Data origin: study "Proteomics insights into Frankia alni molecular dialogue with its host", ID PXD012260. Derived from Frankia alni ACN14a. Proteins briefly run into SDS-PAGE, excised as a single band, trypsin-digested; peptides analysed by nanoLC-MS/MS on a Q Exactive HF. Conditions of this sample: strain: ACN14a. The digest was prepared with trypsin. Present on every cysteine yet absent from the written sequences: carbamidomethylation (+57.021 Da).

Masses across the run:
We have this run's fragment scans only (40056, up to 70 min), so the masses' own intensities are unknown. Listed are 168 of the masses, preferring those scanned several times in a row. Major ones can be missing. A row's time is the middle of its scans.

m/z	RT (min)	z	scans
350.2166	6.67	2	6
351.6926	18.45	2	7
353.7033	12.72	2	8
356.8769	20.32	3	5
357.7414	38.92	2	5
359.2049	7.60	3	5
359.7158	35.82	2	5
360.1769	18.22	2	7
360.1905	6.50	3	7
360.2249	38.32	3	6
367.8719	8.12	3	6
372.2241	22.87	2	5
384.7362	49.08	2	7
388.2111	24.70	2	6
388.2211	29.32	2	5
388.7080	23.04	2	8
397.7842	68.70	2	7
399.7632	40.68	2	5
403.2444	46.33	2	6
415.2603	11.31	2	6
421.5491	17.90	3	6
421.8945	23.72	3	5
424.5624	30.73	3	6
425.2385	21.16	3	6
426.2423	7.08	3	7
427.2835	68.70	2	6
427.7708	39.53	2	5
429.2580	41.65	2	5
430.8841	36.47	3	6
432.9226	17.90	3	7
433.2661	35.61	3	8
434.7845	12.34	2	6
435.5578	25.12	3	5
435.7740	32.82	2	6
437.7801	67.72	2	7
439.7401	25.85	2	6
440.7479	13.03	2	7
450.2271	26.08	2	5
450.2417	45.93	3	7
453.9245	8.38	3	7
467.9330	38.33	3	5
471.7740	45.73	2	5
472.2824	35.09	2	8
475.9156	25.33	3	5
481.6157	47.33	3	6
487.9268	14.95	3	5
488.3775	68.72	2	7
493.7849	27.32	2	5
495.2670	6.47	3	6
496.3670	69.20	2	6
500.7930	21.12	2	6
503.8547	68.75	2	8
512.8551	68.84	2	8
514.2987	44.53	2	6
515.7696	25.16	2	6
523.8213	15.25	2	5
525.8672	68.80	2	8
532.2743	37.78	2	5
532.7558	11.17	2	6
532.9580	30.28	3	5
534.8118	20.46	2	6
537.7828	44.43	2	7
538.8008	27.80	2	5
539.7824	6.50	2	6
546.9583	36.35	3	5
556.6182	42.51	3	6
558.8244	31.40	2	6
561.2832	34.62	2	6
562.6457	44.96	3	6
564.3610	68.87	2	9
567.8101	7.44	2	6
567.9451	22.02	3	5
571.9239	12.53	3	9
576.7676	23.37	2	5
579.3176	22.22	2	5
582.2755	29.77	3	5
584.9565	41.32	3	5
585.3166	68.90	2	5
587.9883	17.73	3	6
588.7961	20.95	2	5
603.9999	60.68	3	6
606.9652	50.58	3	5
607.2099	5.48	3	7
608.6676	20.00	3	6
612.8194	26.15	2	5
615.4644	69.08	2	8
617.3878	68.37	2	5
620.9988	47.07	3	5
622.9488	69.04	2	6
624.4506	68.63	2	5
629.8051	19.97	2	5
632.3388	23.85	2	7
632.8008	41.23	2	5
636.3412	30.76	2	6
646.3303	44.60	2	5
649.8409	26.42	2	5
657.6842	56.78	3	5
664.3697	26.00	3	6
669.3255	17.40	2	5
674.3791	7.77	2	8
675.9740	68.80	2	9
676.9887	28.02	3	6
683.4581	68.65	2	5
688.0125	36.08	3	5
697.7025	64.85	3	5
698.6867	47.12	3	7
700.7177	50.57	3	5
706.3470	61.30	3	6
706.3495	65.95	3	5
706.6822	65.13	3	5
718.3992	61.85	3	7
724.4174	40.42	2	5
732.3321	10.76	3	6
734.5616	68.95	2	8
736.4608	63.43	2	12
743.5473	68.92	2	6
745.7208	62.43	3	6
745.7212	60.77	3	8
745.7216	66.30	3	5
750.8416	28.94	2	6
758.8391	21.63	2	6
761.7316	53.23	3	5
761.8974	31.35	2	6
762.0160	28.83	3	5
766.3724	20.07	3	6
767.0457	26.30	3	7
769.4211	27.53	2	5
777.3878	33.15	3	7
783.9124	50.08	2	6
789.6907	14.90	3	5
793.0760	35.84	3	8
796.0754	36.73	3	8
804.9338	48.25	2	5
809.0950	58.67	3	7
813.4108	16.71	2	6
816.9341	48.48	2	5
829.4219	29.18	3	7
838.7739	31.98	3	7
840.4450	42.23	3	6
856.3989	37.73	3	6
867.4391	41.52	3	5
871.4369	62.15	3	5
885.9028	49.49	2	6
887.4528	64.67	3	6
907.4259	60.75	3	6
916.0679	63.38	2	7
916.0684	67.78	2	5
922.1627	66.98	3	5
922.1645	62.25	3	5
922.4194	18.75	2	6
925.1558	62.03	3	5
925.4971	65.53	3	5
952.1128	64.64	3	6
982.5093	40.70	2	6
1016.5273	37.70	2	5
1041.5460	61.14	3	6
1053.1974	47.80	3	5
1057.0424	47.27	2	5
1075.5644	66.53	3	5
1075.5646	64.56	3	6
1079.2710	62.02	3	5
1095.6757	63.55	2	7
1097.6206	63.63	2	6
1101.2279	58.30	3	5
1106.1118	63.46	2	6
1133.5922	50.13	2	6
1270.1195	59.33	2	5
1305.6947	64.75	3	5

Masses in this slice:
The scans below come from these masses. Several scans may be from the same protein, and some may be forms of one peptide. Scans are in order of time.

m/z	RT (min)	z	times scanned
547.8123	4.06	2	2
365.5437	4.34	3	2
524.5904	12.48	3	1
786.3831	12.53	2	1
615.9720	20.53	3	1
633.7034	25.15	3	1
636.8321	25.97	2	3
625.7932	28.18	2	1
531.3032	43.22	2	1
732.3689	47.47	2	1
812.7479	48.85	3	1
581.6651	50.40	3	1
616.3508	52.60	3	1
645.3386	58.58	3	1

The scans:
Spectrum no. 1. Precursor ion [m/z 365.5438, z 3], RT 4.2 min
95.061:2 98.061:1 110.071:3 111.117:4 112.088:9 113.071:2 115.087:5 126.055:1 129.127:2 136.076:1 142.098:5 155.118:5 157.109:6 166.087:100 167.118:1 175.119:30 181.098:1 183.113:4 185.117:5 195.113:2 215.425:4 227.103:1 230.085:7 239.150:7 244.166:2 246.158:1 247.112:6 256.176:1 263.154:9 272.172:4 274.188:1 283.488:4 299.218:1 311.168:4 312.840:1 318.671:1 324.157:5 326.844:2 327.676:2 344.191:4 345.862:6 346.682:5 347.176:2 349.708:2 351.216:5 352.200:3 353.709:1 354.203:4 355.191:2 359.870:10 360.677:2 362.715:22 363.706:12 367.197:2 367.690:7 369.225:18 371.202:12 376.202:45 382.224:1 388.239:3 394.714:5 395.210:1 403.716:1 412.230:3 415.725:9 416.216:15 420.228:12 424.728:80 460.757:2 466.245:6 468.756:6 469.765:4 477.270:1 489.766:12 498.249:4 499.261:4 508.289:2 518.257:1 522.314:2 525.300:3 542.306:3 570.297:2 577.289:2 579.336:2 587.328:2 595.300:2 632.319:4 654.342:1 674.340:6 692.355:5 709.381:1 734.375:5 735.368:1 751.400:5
First choice: VRDQARPPR
Certainty: 0.99
From: FHA domain-containing protein (FRAAL6749, Q0RB16)
Marked peaks: y1 (175.12) | y2 (272.17) | y3 (369.23) | y3++ (185.12) | y6++ (362.72) | y7++ (420.23) | b2 (256.18) | b3 (371.20) | b4 (499.26) | b5 (570.30) | b6++ (363.71) | b7++ (412.23) | b8++ (460.76) | y1-H2O (157.11) | y3-H2O (351.22) | y3-NH3 (352.20) | y5-NH3 (579.34) | y6-NH3++ (354.20) | y8-NH3++ (489.77) | b2-NH3 (239.15) | b6-NH3 (709.38) | b6-NH3++ (355.19) | b7-NH3++ (403.72) | a5 (542.31) | precursor-NH3+++ (359.87) | imm(R-NH3) (112.09)
Another precursor seems to contribute: VM(ox)PPEHGRR, charge 3, m/z 365.52; its peaks: b2 (247.11) | y3 (388.24) | y4 (525.30) | y5 (654.34) | y6 (751.40)

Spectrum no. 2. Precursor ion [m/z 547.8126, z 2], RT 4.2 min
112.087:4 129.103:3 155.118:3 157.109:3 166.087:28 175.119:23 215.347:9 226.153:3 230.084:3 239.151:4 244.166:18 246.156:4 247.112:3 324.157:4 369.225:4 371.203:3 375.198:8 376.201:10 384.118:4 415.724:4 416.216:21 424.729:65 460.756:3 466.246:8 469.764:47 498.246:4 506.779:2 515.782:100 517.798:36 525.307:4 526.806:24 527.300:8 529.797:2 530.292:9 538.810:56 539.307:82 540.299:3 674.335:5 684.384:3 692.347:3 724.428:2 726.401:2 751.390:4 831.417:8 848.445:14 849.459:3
The same neutral mass as scan 1, at another charge and at about the same time. Shared peaks include that scan's b3, b8++, y1 and y3.
First choice: VRDQARPPR
Certainty: 0.80
Other candidates: anything else (0.20)
From: FHA domain-containing protein (FRAAL6749, Q0RB16), if the peptide is right
Marked peaks: y1 (175.12) | y3 (369.23) | y6 (724.43) | b3 (371.20) | b6 (726.40) | b8++ (460.76) | y1-H2O (157.11) | b2-NH3 (239.15) | precursor-H2O++ (538.81) | precursor-NH3++ (539.31) | imm(R-NH3) (112.09)

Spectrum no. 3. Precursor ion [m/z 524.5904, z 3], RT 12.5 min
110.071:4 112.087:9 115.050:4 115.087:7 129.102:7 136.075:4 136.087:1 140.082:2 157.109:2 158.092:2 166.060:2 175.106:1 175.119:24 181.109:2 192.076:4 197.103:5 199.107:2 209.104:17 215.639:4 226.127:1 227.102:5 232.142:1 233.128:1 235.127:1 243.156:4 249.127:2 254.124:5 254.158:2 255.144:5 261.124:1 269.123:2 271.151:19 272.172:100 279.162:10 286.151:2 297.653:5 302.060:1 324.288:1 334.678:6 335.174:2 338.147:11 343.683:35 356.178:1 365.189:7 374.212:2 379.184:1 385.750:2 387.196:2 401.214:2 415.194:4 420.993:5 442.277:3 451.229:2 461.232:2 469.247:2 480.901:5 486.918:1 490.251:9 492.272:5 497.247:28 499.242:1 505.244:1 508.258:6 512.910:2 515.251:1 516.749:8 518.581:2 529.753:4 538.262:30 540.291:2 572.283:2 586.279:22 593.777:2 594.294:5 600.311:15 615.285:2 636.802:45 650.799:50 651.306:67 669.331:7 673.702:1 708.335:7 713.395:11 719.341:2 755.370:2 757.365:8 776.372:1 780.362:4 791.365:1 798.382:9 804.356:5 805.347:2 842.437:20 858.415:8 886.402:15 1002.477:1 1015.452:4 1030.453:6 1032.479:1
First choice: GGRPEPYEEREPR
Certainty: 0.99
From: FHA domain-containing protein (FRAAL6749, Q0RB16)
Marked peaks: y1 (175.12) | y2 (272.17) | y3 (401.21) | y4++ (279.16) | y5++ (343.68) | y8++ (538.26) | y10++ (651.31) | b2 (115.05) | b3 (271.15) | b5 (497.25) | b5++ (249.13) | b6 (594.29) | b6++ (297.65) | b7 (757.37) | b7++ (379.18) | b8 (886.40) | b9 (1015.45) | b10++ (586.28) | b11++ (650.80) | y1-H2O (157.11) | y1-NH3 (158.09) | y2-NH3 (255.14) | y4-NH3 (540.29) | y5-NH3 (669.33) | y5-H2O++ (334.68) | y6-NH3 (798.38) | y8-NH3++ (529.75) | y9-H2O++ (593.78) | b3-NH3 (254.12) | a3 (243.16) | a8 (858.42) | precursor-H2O+++ (518.58) | internal PE-CO (199.11) | internal PE (227.10) | internal PY-CO (233.13) | internal PY (261.12) | internal ER (286.15) | internal EER (415.19) | internal PYEERE (804.36) | imm(R-NH3) (112.09) | imm(Y) (136.08)

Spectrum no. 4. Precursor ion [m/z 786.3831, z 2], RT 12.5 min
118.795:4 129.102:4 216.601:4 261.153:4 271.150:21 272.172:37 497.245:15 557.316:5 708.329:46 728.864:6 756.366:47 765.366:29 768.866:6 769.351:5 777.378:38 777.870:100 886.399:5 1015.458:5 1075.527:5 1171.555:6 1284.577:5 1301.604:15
The same neutral mass as scan 3, in a different charge state and at about the same time. Shared peaks include that scan's b3, b5, b8, b9 and y2.
First choice: GGRPEPYEEREPR
Certainty: 0.99
From: FHA domain-containing protein (FRAAL6749, Q0RB16)
Marked peaks: y2 (272.17) | y4 (557.32) | y8 (1075.53) | y10 (1301.60) | b3 (271.15) | b5 (497.25) | b8 (886.40) | b9 (1015.46) | b10 (1171.56) | y10-NH3 (1284.58) | precursor-H2O++ (777.38) | precursor-NH3++ (777.87)

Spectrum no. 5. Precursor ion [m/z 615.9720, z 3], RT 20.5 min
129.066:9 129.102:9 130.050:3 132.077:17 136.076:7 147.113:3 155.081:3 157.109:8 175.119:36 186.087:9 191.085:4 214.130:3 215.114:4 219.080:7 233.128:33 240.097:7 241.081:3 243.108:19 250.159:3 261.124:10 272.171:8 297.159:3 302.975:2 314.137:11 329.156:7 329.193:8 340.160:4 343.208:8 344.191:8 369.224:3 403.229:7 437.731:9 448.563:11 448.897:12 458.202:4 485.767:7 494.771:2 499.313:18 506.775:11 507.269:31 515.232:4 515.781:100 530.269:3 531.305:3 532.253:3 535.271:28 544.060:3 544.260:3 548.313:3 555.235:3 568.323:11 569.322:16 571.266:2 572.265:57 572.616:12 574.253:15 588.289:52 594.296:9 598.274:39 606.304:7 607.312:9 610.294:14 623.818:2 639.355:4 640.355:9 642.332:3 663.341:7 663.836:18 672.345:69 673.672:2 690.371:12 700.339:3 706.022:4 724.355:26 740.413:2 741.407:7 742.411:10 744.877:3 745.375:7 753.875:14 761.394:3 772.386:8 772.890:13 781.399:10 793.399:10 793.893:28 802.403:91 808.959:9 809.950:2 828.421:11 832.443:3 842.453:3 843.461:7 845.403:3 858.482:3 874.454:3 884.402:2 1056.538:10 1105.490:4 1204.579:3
First choice: GGQPYPTDPYRDRPAR
Certainty: 0.99
From: FHA domain-containing protein (FRAAL6749, Q0RB16)
Marked peaks: y1 (175.12) | y3 (343.21) | y4 (499.31) | y4++ (250.16) | y8++ (515.78) | y10++ (623.82) | y11++ (672.35) | y12++ (753.88) | y13++ (802.40) | y13+++ (535.27) | b3 (243.11) | b4 (340.16) | y1-H2O (157.11) | y8-H2O++ (506.78) | y8-NH3++ (507.27) | y11-H2O++ (663.34) | y11-NH3++ (663.84) | y12-H2O++ (744.88) | y13-H2O++ (793.40) | y13-NH3++ (793.89) | a3 (215.11) | precursor-NH3+++ (610.29) | internal GQ (186.09) | internal PY-CO (233.13) | internal PY (261.12) | internal PTD (314.14) | internal DPYR (532.25) | internal PYPTD (574.25) | imm(Y) (136.08)

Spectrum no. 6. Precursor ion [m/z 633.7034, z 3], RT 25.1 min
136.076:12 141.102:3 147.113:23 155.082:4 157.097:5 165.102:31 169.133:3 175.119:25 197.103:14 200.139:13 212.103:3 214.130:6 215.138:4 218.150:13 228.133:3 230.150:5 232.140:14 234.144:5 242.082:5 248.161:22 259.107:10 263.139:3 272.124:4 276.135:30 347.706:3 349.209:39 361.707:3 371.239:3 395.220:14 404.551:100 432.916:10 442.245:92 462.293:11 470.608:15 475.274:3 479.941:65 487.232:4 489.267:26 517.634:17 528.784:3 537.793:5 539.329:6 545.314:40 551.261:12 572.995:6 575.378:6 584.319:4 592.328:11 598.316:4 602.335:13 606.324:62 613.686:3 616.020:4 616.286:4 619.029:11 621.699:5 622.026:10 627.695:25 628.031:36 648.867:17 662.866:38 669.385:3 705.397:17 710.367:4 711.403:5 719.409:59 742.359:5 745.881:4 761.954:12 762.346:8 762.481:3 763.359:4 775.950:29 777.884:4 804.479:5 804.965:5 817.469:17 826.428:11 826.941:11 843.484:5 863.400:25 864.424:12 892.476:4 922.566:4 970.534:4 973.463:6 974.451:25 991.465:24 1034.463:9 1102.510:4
First choice: GRPRPSAPGTPHLLITTK
Certainty: 0.99
From: FHA domain-containing protein (FRAAL6749, Q0RB16)
Marked peaks: y1 (147.11) | y2 (248.16) | y3 (349.21) | y4 (462.29) | y5 (575.38) | y8 (922.57) | y16++ (843.48) | b2 (214.13) | b4++ (234.14) | b7++ (361.71) | b10++ (489.27) | b11++ (537.79) | b12++ (606.32) | b13++ (662.87) | b14++ (719.41) | b15++ (775.95) | y2-H2O (230.15) | b2-NH3 (197.10) | b11-H2O++ (528.78) | b16-H2O++ (817.47) | precursor-H2O+++ (627.70) | precursor-NH3+++ (628.03)

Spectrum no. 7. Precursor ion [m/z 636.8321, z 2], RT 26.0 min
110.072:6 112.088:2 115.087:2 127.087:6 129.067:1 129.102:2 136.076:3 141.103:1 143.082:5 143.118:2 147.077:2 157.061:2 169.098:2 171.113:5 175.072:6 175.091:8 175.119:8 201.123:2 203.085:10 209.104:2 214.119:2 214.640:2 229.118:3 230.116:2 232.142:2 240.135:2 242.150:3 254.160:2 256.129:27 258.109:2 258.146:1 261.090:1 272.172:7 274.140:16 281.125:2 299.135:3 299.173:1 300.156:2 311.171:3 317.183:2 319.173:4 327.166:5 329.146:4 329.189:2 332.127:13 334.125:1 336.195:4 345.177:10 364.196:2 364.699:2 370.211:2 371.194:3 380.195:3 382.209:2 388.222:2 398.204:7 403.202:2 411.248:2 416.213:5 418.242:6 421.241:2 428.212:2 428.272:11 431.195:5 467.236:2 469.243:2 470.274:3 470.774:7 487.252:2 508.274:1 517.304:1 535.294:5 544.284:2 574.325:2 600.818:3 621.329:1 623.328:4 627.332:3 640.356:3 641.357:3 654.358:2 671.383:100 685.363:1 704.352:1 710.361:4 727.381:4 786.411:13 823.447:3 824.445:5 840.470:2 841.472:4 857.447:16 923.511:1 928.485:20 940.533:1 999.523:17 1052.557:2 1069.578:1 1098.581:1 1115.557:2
First choice: SSVAAADPGVVSGR
Certainty: 0.99
From: FHA domain-containing protein (FRAAL6749, Q0RB16)
Marked peaks: y1 (175.12) | y2 (232.14) | y3 (319.17) | y4 (418.24) | y6 (574.33) | y7 (671.38) | y7++ (336.20) | y8 (786.41) | y9 (857.45) | y10 (928.49) | y11 (999.52) | y12 (1098.58) | b2 (175.07) | b3 (274.14) | b4 (345.18) | b5 (416.21) | b6 (487.25) | y7-NH3 (654.36) | b2-H2O (157.06) | b3-H2O (256.13) | b4-H2O (327.17) | b5-H2O (398.20) | b6-H2O (469.24) | a2 (147.08) | a4 (317.18) | a5 (388.22) | internal AA-CO (115.09) | internal AA (143.08) | internal VA-CO (143.12) | internal VA (171.11) | internal AAA (214.12) | internal SVA-H2O (240.14) | internal VAA (242.15) | internal AAD (258.11) | internal SVA (258.15) | internal AAAD (329.15) | imm(R-NH3) (112.09)
Another precursor seems to contribute: AMEVLSPDRPR, charge 2, m/z 635.83; its peaks: b2 (203.09) | y2 (272.17) | b3 (332.13) | y3 (428.27) | b4 (431.20) | y5 (640.36) | y6 (727.38) | y7 (840.47)

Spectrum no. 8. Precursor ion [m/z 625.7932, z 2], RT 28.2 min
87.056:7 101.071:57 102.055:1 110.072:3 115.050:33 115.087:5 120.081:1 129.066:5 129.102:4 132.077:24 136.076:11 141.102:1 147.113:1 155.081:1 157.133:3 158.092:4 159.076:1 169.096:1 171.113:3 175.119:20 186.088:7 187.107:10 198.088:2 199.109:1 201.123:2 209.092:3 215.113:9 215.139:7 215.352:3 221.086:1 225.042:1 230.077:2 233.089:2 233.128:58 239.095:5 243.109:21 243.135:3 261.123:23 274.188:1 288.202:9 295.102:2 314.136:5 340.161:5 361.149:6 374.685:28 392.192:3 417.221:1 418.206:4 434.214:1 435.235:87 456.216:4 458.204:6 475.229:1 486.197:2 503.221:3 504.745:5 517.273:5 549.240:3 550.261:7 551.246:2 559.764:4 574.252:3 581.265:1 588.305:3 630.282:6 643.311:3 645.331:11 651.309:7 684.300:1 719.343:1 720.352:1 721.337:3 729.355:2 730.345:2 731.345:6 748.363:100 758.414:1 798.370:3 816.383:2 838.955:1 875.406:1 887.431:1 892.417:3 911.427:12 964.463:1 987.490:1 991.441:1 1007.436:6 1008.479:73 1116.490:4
Relative to scan 5, this peptide measures about 595.32 Da lighter. Shared peaks include scan 5's b3, b4 and y1. Shifted by that mass, divided by the ion's charge: scan 5's y11++ to 374.69 (y6++ here), y12++ to 456.22 (y7++ here), y13++ to 504.75 (y8++ here).
First choice: GGQPYPTDPYR
Certainty: 0.99
From: FHA domain-containing protein (FRAAL6749, Q0RB16)
Marked peaks: y1 (175.12) | y3 (435.24) | y4 (550.26) | y5 (651.31) | y6 (748.36) | y6++ (374.69) | y7 (911.43) | y7++ (456.22) | y8 (1008.48) | y8++ (504.75) | b2 (115.05) | b3 (243.11) | b4 (340.16) | b5 (503.22) | y1-NH3 (158.09) | y3-NH3 (418.21) | y6-H2O (730.35) | y9-H2O++ (559.76) | b5-NH3 (486.20) | b7-NH3 (684.30) | a2 (87.06) | a3 (215.11) | a5 (475.23) | internal PT-CO (171.11) | internal GQ (186.09) | internal PT (199.11) | internal PY-CO (233.13) | internal PY (261.12) | internal PTD (314.14) | internal PYPTD (574.25) | imm(Q) (101.07) | imm(Y) (136.08)

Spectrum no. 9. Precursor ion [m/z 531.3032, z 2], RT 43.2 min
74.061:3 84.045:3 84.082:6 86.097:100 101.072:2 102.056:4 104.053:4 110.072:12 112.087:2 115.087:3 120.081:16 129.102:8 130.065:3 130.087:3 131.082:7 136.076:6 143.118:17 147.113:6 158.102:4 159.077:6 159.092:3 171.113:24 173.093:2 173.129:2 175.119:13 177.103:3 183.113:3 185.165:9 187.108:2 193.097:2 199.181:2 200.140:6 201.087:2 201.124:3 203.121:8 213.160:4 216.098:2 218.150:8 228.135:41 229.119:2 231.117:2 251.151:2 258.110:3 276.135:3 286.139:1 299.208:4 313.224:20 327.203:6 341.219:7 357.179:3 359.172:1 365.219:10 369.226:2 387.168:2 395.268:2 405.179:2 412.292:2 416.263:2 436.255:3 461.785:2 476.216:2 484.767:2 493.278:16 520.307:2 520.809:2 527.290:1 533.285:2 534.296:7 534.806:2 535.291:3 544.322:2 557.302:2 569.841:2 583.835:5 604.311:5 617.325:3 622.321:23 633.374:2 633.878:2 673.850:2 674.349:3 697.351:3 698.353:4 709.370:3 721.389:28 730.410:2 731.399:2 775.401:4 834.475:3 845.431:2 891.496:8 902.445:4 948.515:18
First choice: LGGLVEGAFAK
Certainty: 0.99
From: FHA domain-containing protein (FRAAL6749, Q0RB16)
Marked peaks: y1 (147.11) | y2 (218.15) | y3 (365.22) | y4 (436.26) | y5 (493.28) | y6 (622.32) | y7 (721.39) | y8 (834.48) | y9 (891.50) | y10 (948.52) | b2 (171.11) | b3 (228.14) | b4 (341.22) | y1-H2O (129.10) | y1-NH3 (130.09) | y2-NH3 (201.12) | y6-H2O (604.31) | a2 (143.12) | a3 (200.14) | a4 (313.22) | internal LV-CO (185.17) | internal LV (213.16) | internal VE (229.12) | internal EGA (258.11) | internal GAF (276.14) | internal VEG (286.14) | internal GGLV (327.20) | internal VEGA (357.18) | internal EGAF (405.18) | imm(E-H2O) (84.05) | imm(K-NH3) (84.08) | imm(L/I) (86.10) | imm(E) (102.06) | imm(F) (120.08)

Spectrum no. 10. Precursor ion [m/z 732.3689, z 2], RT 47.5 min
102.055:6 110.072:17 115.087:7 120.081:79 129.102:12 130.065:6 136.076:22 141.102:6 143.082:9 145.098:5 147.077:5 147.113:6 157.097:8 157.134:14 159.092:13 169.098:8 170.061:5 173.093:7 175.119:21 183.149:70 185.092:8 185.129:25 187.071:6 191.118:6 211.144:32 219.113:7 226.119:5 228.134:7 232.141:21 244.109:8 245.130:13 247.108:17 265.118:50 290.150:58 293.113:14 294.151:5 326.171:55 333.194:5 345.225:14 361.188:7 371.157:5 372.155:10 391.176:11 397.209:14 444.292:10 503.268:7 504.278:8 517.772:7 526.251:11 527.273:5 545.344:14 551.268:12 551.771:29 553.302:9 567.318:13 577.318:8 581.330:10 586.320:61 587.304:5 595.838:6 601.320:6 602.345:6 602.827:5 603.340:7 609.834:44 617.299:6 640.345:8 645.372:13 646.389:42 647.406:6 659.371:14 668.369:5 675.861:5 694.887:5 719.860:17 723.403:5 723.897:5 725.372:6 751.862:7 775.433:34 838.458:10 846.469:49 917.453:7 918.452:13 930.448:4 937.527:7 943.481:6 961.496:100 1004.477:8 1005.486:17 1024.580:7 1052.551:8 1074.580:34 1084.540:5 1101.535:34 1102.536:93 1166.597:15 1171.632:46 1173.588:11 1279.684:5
First choice: EYPLDAETTVIGR
Certainty: 0.90
From: FHA domain-containing protein (FRAAL6749, Q0RB16)
Marked peaks: y1 (175.12) | y2 (232.14) | y3 (345.23) | y4 (444.29) | y5 (545.34) | y6 (646.39) | y7 (775.43) | y8 (846.47) | y9 (961.50) | y10 (1074.58) | y11 (1171.63) | y11++ (586.32) | b2 (293.11) | y9-H2O (943.48) | y11-H2O++ (577.32) | b3-H2O (372.16) | a1 (102.06) | a2 (265.12) | internal PLD (326.17) | internal PLDA (397.21) | internal PLDAE (526.25) | imm(Y) (136.08)

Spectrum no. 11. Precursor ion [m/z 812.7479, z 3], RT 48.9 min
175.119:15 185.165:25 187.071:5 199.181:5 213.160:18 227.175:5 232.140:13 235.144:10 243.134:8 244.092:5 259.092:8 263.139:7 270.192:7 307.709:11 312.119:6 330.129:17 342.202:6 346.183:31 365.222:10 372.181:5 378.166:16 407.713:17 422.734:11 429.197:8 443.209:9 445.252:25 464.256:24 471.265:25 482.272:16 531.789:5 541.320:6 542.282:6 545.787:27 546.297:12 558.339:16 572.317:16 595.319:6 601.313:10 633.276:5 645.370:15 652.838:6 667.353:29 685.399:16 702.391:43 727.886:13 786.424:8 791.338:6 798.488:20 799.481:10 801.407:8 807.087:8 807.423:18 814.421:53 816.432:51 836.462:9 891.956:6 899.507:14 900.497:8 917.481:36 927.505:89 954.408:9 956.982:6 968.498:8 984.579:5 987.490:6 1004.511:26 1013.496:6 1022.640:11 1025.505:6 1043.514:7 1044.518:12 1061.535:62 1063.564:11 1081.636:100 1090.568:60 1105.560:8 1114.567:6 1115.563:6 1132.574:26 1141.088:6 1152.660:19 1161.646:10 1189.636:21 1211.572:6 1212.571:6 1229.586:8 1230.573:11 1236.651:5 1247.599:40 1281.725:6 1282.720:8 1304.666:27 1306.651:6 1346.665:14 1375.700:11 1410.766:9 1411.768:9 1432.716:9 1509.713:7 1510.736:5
First choice: RLPDGQFLYVDAGSTNGSLVNGR
Certainty: 0.99
From: FHA domain-containing protein (FRAAL6749, Q0RB16)
Marked peaks: y1 (175.12) | y2 (232.14) | y3 (346.18) | y4 (445.25) | y5 (558.34) | y6 (645.37) | y7 (702.39) | y8 (816.43) | y9 (917.48) | y10 (1004.51) | y11 (1061.54) | y12 (1132.57) | y13 (1247.60) | y14 (1346.67) | b2 (270.19) | b4 (482.27) | b6 (667.35) | b7 (814.42) | b7++ (407.71) | b8 (927.51) | b8++ (464.26) | b9 (1090.57) | b9++ (545.79) | b10 (1189.64) | b10++ (595.32) | b11 (1304.67) | b11++ (652.84) | b12 (1375.70) | b13 (1432.72) | y10-NH3 (987.49) | y11-H2O (1043.51) | y12-H2O (1114.57) | y13-H2O (1229.59) | y13-NH3 (1230.57) | a7 (786.42) | a8 (899.51) | a10 (1161.65) | internal LV-CO (185.17) | internal DA (187.07) | internal LV (213.16) | internal YV-CO (235.14) | internal DAG (244.09) | internal YV (263.14) | internal YVD (378.17) | y12-H2O iso1 (1115.56)

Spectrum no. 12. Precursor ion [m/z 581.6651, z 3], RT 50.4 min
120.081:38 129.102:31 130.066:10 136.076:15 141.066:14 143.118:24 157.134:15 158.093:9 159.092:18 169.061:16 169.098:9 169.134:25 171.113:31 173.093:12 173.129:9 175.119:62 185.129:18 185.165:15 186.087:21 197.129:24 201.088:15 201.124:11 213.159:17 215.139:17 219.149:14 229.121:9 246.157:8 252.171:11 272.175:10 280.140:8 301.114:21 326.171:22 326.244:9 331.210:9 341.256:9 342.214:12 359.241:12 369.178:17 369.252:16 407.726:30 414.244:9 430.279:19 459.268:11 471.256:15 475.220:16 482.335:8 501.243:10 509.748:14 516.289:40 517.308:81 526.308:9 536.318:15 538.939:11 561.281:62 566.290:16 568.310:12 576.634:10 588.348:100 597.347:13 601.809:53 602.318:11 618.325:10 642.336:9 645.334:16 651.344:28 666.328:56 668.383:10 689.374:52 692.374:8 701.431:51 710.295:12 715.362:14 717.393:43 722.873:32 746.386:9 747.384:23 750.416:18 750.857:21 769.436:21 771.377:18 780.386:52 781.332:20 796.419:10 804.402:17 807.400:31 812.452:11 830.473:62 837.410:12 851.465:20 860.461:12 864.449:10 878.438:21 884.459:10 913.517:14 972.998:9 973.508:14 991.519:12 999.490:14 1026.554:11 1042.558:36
First choice: VFKGGVEPVEIASALAR
Certainty: 0.99
From: FHA domain-containing protein (FRAAL6749, Q0RB16)
Marked peaks: y1 (175.12) | y2 (246.16) | y3 (359.24) | y4 (430.28) | y5 (517.31) | y7 (701.43) | y8 (830.47) | b6 (588.35) | b7 (717.39) | b8++ (407.73) | b9 (913.52) | b10 (1042.56) | y1-NH3 (158.09) | y3-NH3 (342.21) | a2 (219.15) | internal VEP (326.17) | imm(F) (120.08)

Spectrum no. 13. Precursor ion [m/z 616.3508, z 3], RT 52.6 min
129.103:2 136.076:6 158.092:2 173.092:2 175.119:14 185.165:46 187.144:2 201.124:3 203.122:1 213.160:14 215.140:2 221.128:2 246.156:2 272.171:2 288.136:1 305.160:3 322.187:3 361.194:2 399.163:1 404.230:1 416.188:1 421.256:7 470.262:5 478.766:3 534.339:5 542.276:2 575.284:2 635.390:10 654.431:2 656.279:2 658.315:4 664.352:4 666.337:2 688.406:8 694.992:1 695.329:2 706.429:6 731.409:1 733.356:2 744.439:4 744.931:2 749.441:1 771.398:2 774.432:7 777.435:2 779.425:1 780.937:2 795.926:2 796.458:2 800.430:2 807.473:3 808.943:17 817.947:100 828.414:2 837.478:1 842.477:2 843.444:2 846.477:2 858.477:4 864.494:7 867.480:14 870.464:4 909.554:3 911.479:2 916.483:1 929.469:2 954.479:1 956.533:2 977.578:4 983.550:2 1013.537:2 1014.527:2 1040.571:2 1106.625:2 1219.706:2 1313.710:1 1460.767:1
First choice: LVSGDRIELGTATIVFR
Certainty: 0.99
From: FHA domain-containing protein (FRAAL6749, Q0RB16)
Marked peaks: y1 (175.12) | y2 (322.19) | y3 (421.26) | y4 (534.34) | y5 (635.39) | y6 (706.43) | y7 (807.47) | y8 (864.49) | y9 (977.58) | y10 (1106.63) | y11 (1219.71) | y12++ (688.41) | y14++ (774.43) | y15++ (817.95) | y16++ (867.48) | b2 (213.16) | b8 (870.46) | b9 (983.55) | b10 (1040.57) | b13 (1313.71) | y1-NH3 (158.09) | y2-NH3 (305.16) | y3-NH3 (404.23) | y8-H2O (846.48) | y15-H2O++ (808.94) | y16-H2O++ (858.48) | a2 (185.17) | a8 (842.48) | internal TA (173.09) | internal TI-CO (187.14) | internal TI (215.14) | internal SGDR (416.19)

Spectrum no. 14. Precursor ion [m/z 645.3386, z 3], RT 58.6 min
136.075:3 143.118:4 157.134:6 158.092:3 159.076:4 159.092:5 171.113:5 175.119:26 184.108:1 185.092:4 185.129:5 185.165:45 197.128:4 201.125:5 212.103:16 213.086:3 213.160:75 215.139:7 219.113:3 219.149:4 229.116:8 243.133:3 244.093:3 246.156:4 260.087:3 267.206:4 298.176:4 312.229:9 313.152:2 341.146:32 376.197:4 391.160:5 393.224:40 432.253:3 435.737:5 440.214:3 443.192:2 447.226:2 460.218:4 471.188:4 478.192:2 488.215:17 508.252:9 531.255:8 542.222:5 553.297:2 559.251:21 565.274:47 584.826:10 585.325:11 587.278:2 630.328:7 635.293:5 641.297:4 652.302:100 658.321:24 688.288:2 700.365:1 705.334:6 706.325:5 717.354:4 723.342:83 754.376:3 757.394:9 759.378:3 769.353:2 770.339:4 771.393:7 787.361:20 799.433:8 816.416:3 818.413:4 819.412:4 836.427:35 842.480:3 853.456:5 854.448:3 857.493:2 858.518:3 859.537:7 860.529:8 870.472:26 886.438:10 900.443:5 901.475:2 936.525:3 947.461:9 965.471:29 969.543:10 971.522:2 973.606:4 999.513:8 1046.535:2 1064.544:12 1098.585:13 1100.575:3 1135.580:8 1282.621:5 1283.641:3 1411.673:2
First choice: VLVPNEFAVELASGDFAR
Certainty: 0.99
From: FHA domain-containing protein (FRAAL6749, Q0RB16)
Marked peaks: y1 (175.12) | y2 (246.16) | y3 (393.22) | y4 (508.25) | y5 (565.27) | y6 (652.30) | y7 (723.34) | y8 (836.43) | y9 (965.47) | y10 (1064.54) | y11 (1135.58) | b2 (213.16) | b3 (312.23) | b7 (799.43) | b8 (870.47) | b9 (969.54) | b10 (1098.59) | y1-NH3 (158.09) | y3-NH3 (376.20) | y7-H2O (705.33) | y8-H2O (818.41) | y9-H2O (947.46) | y10-H2O (1046.54) | a2 (185.17) | a8 (842.48) | internal AV-CO (143.12) | internal LA-CO (157.13) | internal AS (159.08) | internal AV (171.11) | internal PN-CO (184.11) | internal LA (185.13) | internal VP (197.13) | internal VE-CO (201.13) | internal PN (212.10) | internal EL-CO (215.14) | internal FA (219.11) | internal VE (229.12) | internal EL (243.13) | internal NE (244.09) | internal SGD (260.09) | internal PNE (341.15) | internal NEF (391.16) | internal VPNE (440.21) | internal EFAV (447.23) | internal PNEF (488.22) | internal PNEFA (559.25) | internal PNEFAV (658.32) | y8-H2O iso1 (819.41)

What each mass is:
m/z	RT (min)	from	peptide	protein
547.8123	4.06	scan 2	VRDQARPPR (uncertain)	FHA domain-containing protein (Q0RB16), if the peptide is right
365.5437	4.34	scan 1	VRDQARPPR	FHA domain-containing protein (Q0RB16)
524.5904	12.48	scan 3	GGRPEPYEEREPR	FHA domain-containing protein (Q0RB16)
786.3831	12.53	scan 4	GGRPEPYEEREPR	FHA domain-containing protein (Q0RB16)
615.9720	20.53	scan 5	GGQPYPTDPYRDRPAR	FHA domain-containing protein (Q0RB16)
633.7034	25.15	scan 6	GRPRPSAPGTPHLLITTK	FHA domain-containing protein (Q0RB16)
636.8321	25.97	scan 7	SSVAAADPGVVSGR	FHA domain-containing protein (Q0RB16)
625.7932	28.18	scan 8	GGQPYPTDPYR	FHA domain-containing protein (Q0RB16)
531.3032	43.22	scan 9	LGGLVEGAFAK	FHA domain-containing protein (Q0RB16)
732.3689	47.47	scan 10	EYPLDAETTVIGR	FHA domain-containing protein (Q0RB16)
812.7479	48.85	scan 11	RLPDGQFLYVDAGSTNGSLVNGR	FHA domain-containing protein (Q0RB16)
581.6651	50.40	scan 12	VFKGGVEPVEIASALAR	FHA domain-containing protein (Q0RB16)
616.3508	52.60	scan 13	LVSGDRIELGTATIVFR	FHA domain-containing protein (Q0RB16)
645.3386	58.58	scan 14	VLVPNEFAVELASGDFAR	FHA domain-containing protein (Q0RB16)

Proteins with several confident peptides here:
- Scans 1, 3, 4, 5, 6, 7, 8, 9, 10, 11, 12, 13 and 14: 12 peptides of FHA domain-containing protein (FRAAL6749, Q0RB16). These scans cover residues 11-38, 51-68, 118-131, 133-150, 162-174, 196-218, 225-241, 292-320 and 341-349 of its 465 residues. Scan 2 may belong here too.